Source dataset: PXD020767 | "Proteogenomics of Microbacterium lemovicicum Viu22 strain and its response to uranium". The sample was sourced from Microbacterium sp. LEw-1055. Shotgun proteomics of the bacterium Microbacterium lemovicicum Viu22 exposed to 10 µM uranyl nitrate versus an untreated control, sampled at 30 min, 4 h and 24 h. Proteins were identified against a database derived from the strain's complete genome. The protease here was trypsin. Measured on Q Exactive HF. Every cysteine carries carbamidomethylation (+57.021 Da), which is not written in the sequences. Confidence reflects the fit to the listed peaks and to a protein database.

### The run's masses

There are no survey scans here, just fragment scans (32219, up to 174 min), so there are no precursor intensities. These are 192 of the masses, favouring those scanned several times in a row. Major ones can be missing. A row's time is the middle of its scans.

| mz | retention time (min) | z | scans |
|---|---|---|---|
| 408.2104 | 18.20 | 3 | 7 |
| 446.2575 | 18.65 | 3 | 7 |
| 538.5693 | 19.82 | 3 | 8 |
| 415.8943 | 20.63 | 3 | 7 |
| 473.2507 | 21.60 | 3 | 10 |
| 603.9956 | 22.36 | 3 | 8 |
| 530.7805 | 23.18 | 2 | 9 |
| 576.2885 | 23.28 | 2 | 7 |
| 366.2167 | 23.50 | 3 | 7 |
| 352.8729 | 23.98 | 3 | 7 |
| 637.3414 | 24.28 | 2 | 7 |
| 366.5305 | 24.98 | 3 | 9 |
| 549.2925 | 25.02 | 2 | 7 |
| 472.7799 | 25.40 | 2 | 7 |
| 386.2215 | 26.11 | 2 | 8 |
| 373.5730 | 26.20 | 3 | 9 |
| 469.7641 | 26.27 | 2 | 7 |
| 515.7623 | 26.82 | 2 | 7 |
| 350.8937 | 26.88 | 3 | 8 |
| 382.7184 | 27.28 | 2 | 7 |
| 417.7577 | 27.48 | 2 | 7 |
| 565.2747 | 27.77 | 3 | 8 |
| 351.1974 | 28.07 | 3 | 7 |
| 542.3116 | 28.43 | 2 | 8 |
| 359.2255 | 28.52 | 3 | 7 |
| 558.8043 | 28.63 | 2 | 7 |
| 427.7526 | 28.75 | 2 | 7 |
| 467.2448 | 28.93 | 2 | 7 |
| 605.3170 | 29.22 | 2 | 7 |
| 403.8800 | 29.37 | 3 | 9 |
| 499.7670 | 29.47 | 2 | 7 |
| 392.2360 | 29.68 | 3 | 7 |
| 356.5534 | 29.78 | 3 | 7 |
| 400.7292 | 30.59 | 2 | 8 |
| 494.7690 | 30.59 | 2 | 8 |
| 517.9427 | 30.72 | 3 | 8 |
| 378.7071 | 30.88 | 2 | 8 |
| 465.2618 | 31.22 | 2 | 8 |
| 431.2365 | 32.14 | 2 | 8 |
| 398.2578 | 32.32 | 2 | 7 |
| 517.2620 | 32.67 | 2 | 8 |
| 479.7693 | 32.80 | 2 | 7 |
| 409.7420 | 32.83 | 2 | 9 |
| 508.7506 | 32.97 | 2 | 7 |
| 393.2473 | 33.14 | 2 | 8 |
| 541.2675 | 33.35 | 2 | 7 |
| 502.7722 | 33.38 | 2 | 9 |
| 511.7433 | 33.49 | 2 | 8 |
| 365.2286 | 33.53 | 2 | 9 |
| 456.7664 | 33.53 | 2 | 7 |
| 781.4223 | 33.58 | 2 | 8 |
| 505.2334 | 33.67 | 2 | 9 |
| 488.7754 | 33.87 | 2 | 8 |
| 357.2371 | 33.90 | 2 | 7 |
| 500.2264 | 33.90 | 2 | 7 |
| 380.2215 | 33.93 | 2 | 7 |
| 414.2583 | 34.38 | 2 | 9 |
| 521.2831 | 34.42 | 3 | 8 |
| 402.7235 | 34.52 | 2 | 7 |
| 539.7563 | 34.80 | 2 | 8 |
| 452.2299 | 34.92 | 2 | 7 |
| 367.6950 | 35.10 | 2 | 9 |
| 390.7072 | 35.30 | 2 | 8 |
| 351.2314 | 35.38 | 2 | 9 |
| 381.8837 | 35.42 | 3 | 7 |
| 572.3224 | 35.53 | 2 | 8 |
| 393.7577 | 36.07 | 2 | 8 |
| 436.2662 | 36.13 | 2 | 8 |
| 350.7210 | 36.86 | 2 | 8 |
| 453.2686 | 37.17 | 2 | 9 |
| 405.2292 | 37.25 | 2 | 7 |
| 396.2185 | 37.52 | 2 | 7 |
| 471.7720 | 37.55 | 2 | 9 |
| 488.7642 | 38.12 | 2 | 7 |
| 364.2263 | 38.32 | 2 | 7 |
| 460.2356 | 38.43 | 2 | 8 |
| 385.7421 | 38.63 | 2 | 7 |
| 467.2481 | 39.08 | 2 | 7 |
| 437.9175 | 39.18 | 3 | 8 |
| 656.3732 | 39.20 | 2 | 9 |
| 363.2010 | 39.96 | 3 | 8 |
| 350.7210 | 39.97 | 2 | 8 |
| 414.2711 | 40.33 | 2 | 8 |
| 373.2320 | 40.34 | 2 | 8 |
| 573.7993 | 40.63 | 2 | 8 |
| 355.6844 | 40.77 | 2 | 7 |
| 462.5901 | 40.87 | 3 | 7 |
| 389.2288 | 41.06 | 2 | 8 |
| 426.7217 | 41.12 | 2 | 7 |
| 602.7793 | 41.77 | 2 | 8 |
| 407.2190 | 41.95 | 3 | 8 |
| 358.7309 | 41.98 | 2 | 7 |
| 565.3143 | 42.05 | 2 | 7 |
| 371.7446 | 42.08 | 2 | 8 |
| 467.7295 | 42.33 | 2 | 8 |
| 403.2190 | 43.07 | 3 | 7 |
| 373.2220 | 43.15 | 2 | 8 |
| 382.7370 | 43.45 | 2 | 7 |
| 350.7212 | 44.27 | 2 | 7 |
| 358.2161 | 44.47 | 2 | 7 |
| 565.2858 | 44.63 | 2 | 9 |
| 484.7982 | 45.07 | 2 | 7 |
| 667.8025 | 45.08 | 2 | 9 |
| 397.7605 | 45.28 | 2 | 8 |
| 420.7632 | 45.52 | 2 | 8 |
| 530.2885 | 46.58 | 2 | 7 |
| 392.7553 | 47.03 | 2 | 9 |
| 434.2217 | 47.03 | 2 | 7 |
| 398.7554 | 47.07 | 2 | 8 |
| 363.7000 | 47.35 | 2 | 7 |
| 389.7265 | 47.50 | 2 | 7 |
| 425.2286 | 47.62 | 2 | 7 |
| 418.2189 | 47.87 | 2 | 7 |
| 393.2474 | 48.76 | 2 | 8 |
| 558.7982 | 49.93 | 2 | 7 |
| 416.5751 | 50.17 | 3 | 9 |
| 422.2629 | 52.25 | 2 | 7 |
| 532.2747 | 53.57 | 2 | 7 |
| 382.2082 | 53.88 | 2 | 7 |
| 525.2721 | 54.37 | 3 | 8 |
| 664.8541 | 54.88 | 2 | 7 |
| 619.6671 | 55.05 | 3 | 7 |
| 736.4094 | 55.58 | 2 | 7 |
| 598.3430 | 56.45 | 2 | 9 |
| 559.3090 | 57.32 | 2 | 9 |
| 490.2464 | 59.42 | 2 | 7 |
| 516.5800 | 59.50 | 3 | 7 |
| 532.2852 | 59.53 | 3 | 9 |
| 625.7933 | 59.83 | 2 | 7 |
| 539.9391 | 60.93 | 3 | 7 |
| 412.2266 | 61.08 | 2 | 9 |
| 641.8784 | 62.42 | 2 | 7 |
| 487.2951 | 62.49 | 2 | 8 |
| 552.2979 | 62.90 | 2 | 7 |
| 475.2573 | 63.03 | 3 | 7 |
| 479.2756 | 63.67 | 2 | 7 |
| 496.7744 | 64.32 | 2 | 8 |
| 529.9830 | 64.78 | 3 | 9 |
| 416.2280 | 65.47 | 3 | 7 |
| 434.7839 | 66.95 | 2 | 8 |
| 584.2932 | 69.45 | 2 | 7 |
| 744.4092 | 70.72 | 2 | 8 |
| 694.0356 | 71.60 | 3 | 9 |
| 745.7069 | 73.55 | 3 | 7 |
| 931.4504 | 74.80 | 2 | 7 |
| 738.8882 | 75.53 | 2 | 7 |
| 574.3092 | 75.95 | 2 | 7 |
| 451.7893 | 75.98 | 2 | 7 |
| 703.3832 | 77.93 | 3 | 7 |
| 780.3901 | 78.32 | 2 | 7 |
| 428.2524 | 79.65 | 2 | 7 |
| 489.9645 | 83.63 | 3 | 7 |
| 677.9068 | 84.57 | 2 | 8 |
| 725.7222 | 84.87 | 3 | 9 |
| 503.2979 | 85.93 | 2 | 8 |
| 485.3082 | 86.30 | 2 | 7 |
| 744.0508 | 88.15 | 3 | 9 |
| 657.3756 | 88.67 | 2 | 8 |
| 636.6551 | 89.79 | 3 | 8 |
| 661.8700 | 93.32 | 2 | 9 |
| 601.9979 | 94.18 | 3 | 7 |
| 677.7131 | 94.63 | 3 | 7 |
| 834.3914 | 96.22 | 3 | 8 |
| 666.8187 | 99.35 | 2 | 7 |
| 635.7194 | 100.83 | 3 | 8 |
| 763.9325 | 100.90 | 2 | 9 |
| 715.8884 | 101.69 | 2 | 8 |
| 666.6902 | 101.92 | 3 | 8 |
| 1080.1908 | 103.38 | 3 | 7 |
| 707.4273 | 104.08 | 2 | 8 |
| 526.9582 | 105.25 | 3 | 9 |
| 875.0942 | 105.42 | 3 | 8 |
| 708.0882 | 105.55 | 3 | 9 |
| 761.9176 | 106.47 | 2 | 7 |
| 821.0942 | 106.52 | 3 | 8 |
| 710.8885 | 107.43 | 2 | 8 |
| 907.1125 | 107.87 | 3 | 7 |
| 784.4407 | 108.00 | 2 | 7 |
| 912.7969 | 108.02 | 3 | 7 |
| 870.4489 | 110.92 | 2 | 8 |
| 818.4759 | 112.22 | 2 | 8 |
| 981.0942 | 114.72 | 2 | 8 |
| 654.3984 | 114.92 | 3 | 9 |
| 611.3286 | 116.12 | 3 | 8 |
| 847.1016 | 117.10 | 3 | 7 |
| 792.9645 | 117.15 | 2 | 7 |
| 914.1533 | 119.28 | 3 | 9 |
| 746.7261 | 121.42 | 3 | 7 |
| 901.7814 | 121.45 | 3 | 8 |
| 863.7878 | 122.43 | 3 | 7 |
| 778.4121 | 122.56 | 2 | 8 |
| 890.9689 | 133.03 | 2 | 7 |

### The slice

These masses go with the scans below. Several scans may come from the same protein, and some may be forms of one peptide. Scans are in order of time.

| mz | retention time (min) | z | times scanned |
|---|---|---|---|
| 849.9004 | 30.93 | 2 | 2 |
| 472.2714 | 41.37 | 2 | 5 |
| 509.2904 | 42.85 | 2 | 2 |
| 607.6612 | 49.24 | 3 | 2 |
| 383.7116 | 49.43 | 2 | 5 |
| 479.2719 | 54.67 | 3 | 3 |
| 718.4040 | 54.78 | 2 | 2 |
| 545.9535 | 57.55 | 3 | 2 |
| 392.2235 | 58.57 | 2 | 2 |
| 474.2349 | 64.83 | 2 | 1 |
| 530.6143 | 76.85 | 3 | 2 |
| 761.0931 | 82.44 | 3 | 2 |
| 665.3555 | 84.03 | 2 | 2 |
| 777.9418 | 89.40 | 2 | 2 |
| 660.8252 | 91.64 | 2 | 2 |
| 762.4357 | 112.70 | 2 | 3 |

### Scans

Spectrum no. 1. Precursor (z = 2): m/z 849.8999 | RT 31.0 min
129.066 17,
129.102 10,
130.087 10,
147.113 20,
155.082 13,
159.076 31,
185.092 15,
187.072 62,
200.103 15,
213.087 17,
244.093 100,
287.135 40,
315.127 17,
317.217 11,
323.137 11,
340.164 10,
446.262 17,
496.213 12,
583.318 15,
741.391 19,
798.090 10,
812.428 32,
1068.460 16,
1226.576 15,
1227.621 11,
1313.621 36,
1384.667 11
Labelled peaks: internal GA (129.066) | y1-18 (129.102) | y1-17 (130.087) | y1 (147.113) | a2 (159.076) | b2 (187.072) | internal GAA (200.103) | b3 (244.093) | a4 (287.135) | b4 (315.127) | y3 (317.217) | y4 (446.262) | y5 (583.318) | y7 (741.391) | y8 (812.428) | y13 (1313.621) | y14 (1384.667)
Call: GEGAASGDELASAHEAVK
Confidence in the match: secure, 99%

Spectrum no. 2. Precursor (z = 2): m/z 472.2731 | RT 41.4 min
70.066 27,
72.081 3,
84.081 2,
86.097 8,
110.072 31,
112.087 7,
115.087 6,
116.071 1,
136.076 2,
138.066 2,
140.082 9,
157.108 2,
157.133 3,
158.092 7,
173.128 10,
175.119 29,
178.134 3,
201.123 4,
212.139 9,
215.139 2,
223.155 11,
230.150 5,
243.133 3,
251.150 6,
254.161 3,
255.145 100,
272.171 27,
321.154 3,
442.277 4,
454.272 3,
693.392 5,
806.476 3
Labelled peaks: immonium L/I (86.097) | immonium H (110.072) | immonium R-17 (112.087) | immonium Y (136.076) | y1-18 (157.108) | y1-17 (158.092) | y1 (175.119) | a2 (223.155) | b2 (251.150) | y2-17 (321.154) | y5 (693.392) | y6 (806.476)
Call: HLEIIYR
Confidence in the match: secure, 99%
From: Alpha-1,4 glucan phosphorylase (DC432_02100, A0A2T7WWS5, Microbacterium testaceum)

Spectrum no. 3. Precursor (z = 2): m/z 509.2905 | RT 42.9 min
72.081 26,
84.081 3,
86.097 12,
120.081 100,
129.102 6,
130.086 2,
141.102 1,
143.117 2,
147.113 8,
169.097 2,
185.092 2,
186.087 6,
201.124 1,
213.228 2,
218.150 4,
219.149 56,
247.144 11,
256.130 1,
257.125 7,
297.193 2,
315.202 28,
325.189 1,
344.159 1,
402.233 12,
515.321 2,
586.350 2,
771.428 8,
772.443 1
Labelled peaks: immonium V (72.081) | immonium K-17 (84.081) | immonium L/I (86.097) | immonium F (120.081) | y1-18 (129.102) | y1-17 (130.086) | internal PA-28 (141.102) | y1 (147.113) | internal PA (169.097) | internal SP (185.092) | internal AN (186.087) | y2-17 (201.124) | y2 (218.150) | a2 (219.149) | b2 (247.144) | internal SPA (256.130) | internal ANA (257.125) | y3-18 (297.193) | y3 (315.202) | y4 (402.233) | y5 (515.321) | y6 (586.350) | y8 (771.428)
Call: FVANALSPAK
Confidence in the match: secure, 99%
From: Transcription termination/antitermination protein NusA (nusA, A0A147EXU5, Microbacterium testaceum)

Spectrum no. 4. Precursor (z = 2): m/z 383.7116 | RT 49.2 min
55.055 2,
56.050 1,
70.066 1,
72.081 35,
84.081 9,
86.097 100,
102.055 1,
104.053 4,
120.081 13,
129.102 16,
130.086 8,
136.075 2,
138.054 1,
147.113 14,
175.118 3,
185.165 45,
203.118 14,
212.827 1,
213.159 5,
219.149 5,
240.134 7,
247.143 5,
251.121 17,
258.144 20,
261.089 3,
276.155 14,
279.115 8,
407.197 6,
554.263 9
Labelled peaks: nothing assigned
Call: unidentified

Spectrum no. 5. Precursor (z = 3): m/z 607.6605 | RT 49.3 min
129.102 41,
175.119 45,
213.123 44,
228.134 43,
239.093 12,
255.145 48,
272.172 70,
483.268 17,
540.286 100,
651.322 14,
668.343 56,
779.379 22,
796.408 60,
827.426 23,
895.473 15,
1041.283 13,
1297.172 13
Labelled peaks: y1 (175.119) | internal VQ (228.134) | y2-17 (255.145) | y2 (272.172) | y4 (483.268) | y5 (540.286) | y6-17 (651.322) | y6 (668.343) | y7-17 (779.379) | y7 (796.408) | b9 (827.426) | y8 (895.473)
Call: GKEGDIVAGVVQQGPNPR
Confidence in the match: probable, 90%
From: Transcription termination/antitermination protein NusA (nusA, A0A147EXU5, Microbacterium testaceum)

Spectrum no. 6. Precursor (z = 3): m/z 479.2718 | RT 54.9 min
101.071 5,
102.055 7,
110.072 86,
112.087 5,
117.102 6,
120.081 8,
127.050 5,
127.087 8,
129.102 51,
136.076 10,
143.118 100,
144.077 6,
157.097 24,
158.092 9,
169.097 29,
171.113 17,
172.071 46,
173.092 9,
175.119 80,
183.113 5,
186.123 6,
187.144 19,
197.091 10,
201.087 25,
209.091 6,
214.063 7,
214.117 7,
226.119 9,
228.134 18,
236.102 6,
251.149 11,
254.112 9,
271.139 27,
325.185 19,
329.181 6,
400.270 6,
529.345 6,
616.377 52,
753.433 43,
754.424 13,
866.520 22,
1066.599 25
Labelled peaks: immonium Q (101.071) | immonium E (102.055) | immonium H (110.072) | immonium R-17 (112.087) | internal GV-28 (129.102) | internal VA-28 (143.118) | internal NG-28 (144.077) | internal GV (157.097) | y1-17 (158.092) | internal VA (171.113) | internal NG (172.071) | internal AE-28 (173.092) | y1 (175.119) | a2 (186.123) | b2-17 (197.091) | internal AE (201.087) | b2 (214.117) | internal GVA (228.134) | internal LH (251.149) | b3-17 (254.112) | b3 (271.139) | internal SQL (329.181) | y4 (529.345) | y5 (616.377) | y6 (753.433) | y7 (866.520) | y9 (1066.599)
Call: VNGVAELHSQLLR
Confidence in the match: secure, 99%
From: Alpha-1,4 glucan phosphorylase (DC432_02100, A0A2T7WWS5, Microbacterium testaceum)

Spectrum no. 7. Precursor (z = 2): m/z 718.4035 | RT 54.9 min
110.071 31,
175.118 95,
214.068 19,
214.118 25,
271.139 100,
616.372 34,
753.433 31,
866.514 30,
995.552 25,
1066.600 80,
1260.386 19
The same neutral mass as scan 6, at another charge and at about the same time. Shared peaks include that scan's b2, b3, y1, y5, y6, y7 and y9.
Labelled peaks: immonium H (110.071) | y1 (175.118) | b2 (214.118) | b3 (271.139) | y5 (616.372) | y6 (753.433) | y7 (866.514) | y8 (995.552) | y9 (1066.600)
Call: VNGVAELHSQLLR
Confidence in the match: secure, 99%
From: Alpha-1,4 glucan phosphorylase (DC432_02100, A0A2T7WWS5, Microbacterium testaceum)

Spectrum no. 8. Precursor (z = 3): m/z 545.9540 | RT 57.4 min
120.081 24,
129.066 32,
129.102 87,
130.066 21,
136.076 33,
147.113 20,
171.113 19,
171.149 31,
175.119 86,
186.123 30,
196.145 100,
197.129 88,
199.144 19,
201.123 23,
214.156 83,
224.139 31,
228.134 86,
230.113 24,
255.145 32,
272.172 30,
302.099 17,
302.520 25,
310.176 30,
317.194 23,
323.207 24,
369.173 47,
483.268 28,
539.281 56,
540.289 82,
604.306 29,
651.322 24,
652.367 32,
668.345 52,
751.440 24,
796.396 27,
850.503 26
Against scan 5, the neutral mass is about 185.12 Da lighter. Shared peaks include scan 5's y1, y2, y4, y5, y6 and y7.
Labelled peaks: y1 (175.119) | internal VAG (228.134) | y2-17 (255.145) | y2 (272.172) | b3 (302.099) | y4 (483.268) | y5 (540.289) | y6-17 (651.322) | y6 (668.345) | y7 (796.396)
Call: EGDIVAGVVQQGPNPR
Confidence in the match: probable, 90%
From: Transcription termination/antitermination protein NusA (nusA, A0A147EXU5, Microbacterium testaceum)

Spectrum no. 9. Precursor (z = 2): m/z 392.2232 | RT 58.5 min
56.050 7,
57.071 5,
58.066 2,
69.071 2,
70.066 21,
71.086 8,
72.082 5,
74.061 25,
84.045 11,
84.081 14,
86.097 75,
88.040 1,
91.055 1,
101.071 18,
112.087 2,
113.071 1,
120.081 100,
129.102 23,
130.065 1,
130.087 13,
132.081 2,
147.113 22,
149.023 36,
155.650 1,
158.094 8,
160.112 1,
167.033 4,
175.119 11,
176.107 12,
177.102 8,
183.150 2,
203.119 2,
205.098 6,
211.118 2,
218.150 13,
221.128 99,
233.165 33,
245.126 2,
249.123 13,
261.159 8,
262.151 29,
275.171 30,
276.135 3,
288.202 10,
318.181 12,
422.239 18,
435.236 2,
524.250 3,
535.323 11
Labelled peaks: a1 (74.061) | immonium K-17 (84.081) | immonium L/I (86.097) | immonium F (120.081) | y1-18 (129.102) | y1-17 (130.087) | y1 (147.113) | internal FG-28 (177.102) | internal FG (205.098) | y2 (218.150) | a2 (221.128) | internal FI-28 (233.165) | b2 (249.123) | internal FI (261.159) | y3 (275.171) | internal FGA (276.135) | internal IFG (318.181) | y4 (422.239) | y5 (535.323)
Call: TFIFGAK
Confidence in the match: favoured, 75%
Next best: TFLFGAK (outside chance, 20%)
The sequence fits with Ile and with Leu.
From: Alpha-1,4 glucan phosphorylase (DC432_02100, A0A2T7WWS5, Microbacterium testaceum)

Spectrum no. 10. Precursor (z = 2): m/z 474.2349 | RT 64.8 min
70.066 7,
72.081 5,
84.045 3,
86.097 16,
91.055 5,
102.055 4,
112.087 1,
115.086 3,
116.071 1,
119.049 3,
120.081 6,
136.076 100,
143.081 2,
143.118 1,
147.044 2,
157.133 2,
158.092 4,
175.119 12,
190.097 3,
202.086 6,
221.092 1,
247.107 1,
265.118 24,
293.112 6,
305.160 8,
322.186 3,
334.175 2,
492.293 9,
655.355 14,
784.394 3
Labelled peaks: immonium E-18 (84.045) | immonium L/I (86.097) | immonium E (102.055) | immonium R-17 (112.087) | immonium F (120.081) | immonium Y (136.076) | y1-17 (158.092) | y1 (175.119) | internal YG (221.092) | a2 (265.118) | b2 (293.112) | y2-17 (305.160) | y2 (322.186) | internal YGI (334.175) | y4 (492.293) | y5 (655.355) | y6 (784.394)
Call: YEYGIFR
Confidence in the match: secure, 99%
From: Alpha-1,4 glucan phosphorylase (DC432_02100, A0A2T7WWS5, Microbacterium testaceum)

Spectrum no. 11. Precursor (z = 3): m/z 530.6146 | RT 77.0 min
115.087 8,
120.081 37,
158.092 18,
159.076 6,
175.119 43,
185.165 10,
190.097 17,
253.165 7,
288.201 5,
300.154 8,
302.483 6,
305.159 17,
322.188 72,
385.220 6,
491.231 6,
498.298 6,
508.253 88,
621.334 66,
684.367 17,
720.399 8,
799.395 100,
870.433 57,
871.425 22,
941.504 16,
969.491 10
Labelled peaks: immonium F (120.081) | y1-17 (158.092) | y1 (175.119) | b2-17 (253.165) | internal DIA (300.154) | y2-17 (305.159) | y2 (322.188) | b3 (385.220) | y4-17 (491.231) | b4 (498.298) | y4 (508.253) | y5 (621.334) | b6 (684.367) | y6 (720.399) | b7 (799.395) | b8 (870.433) | a9 (941.504) | b9 (969.491)
Call: LRDIADDAVLGEFR
Confidence in the match: secure, 99%
From: Transcription termination/antitermination protein NusA (nusA, A0A147EXU5, Microbacterium testaceum)

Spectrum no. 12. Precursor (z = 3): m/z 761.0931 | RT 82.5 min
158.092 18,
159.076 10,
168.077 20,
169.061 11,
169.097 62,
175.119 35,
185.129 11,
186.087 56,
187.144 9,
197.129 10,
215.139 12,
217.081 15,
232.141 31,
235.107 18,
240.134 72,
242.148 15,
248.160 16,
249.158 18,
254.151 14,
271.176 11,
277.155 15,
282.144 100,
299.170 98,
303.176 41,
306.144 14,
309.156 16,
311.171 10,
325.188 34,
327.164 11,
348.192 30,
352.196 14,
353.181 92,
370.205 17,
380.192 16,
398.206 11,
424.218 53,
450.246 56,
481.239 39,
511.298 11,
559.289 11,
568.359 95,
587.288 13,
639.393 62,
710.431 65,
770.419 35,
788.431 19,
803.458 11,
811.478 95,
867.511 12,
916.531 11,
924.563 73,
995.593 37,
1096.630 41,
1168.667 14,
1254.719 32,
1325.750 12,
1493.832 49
Labelled peaks: a2 (158.092) | internal AS (159.076) | b2-18 (168.077) | b2-17 (169.061) | internal AP (169.097) | internal LA (185.129) | b2 (186.087) | internal LT-28 (187.144) | internal LT-18 (197.129) | internal LT (215.139) | internal AY (235.107) | internal APA (240.134) | internal GLA (242.148) | internal YL-28 (249.158) | a3 (271.176) | internal YL (277.155) | b3-17 (282.144) | b3 (299.170) | internal AAY (306.144) | internal APAA (311.171) | internal PAAS (327.164) | internal AYL (348.192) | b4-18 (352.196) | b4-17 (353.181) | b4 (370.205) | internal PAASA (398.206) | b5-17 (424.218) | y5 (568.359) | b6-17 (587.288) | y6 (639.393) | y7 (710.431) | b8-18 (770.419) | b8 (788.431) | y8 (811.478) | y9 (924.563) | y10 (995.593) | y11 (1096.630) | y13 (1254.719) | y14 (1325.750) | y16 (1493.832)
Call: QGLAAYLAPAASATALTAAPARPK
Confidence in the match: secure, 99%

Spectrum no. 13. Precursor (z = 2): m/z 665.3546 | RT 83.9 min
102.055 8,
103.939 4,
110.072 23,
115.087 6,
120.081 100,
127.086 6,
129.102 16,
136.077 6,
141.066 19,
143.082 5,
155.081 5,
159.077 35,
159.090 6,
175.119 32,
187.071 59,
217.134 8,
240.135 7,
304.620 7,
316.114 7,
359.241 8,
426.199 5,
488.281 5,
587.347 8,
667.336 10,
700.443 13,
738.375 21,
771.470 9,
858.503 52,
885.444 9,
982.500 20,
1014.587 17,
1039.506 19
Labelled peaks: immonium E (102.055) | a2 (159.077) | y1 (175.119) | b2 (187.071) | b3 (316.114) | y3 (359.241) | y4 (488.281) | y5 (587.347) | y6 (700.443) | y7 (771.470) | y8 (858.503) | y10 (1014.587)
Call: GEEGVSAIVEAIR
Confidence in the match: secure, 99%
Likely co-fragmented peptide: SGFGPFASEIYR [z=2] - y5 (667.336) | y6 (738.375) | y7 (885.444) | y8 (982.500)

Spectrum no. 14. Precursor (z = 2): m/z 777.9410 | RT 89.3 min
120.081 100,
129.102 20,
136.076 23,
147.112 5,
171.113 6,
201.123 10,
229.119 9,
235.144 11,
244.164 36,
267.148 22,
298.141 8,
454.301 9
Labelled peaks: y1-18 (129.102) | y1 (147.112) | a2 (201.123) | b2 (229.119) | y2 (244.164) | b3-18 (298.141) | y4 (454.301)
Call: VESVSQSLASLPIPK
Confidence in the match: probable, 90%

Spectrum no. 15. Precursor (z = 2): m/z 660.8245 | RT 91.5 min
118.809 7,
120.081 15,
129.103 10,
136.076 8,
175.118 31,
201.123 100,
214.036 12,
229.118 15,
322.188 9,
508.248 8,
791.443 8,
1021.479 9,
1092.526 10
Against scan 11, this peptide measures about 269.19 Da lighter. Recurring here: that scan's y1, y2 and y4. Shifted by that mass: scan 11's b4 to 229.118 (b2 here).
Labelled peaks: immonium F (120.081) | y1 (175.118) | a2 (201.123) | b2 (229.118) | y2 (322.188) | y4 (508.248) | y7 (791.443) | y9 (1021.479) | y10 (1092.526)
Call: DIADDAVLGEFR
Confidence in the match: secure, 99%
From: Transcription termination/antitermination protein NusA (nusA, A0A147EXU5, Microbacterium testaceum)

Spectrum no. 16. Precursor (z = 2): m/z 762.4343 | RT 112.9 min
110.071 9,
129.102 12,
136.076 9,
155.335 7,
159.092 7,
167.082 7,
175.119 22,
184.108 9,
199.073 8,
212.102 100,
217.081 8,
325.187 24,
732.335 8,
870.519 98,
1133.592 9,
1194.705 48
Labelled peaks: y1 (175.119) | internal PN-28 (184.108) | b2-18 (199.073) | internal PN (212.102) | b2 (217.081) | internal IPN (325.187) | y7 (870.519) | y10 (1194.705)
Call: ESIPNIPIQMLLR
Confidence in the match: probable, 90%

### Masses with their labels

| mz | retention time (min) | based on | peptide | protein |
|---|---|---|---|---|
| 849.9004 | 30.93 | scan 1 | GEGAASGDELASAHEAVK | - |
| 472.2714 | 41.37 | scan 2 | HLEIIYR | Alpha-1,4 glucan phosphorylase (A0A2T7WWS5) |
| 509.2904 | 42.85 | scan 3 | FVANALSPAK | nusA |
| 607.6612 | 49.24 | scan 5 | GKEGDIVAGVVQQGPNPR | nusA |
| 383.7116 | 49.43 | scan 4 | unlabelled | - |
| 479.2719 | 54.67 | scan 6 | VNGVAELHSQLLR | Alpha-1,4 glucan phosphorylase (A0A2T7WWS5) |
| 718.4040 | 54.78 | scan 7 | VNGVAELHSQLLR | Alpha-1,4 glucan phosphorylase (A0A2T7WWS5) |
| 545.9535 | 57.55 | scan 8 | EGDIVAGVVQQGPNPR | nusA |
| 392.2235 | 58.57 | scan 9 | TFIFGAK (I or L uncertain) | Alpha-1,4 glucan phosphorylase (A0A2T7WWS5) |
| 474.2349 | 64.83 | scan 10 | YEYGIFR | Alpha-1,4 glucan phosphorylase (A0A2T7WWS5) |
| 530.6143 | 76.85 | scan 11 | LRDIADDAVLGEFR | nusA |
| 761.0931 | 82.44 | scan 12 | QGLAAYLAPAASATALTAAPARPK | - |
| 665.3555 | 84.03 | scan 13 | GEEGVSAIVEAIR | - |
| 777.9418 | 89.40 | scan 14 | VESVSQSLASLPIPK | - |
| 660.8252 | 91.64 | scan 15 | DIADDAVLGEFR | nusA |
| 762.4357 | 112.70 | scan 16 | ESIPNIPIQMLLR | - |

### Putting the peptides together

- Scans 2, 6, 7, 9 and 10: 4 peptides of Alpha-1,4 glucan phosphorylase (DC432_02100, A0A2T7WWS5, Microbacterium testaceum). These scans cover residues 163-169, 397-403, 450-462 and 602-608 of its 831 residues.
- Scans 3, 5, 8, 11 and 15: 5 peptides of Transcription termination/antitermination protein NusA (nusA, A0A147EXU5, Microbacterium testaceum). These scans cover residues 99-130 and 264-273 of its 329 residues.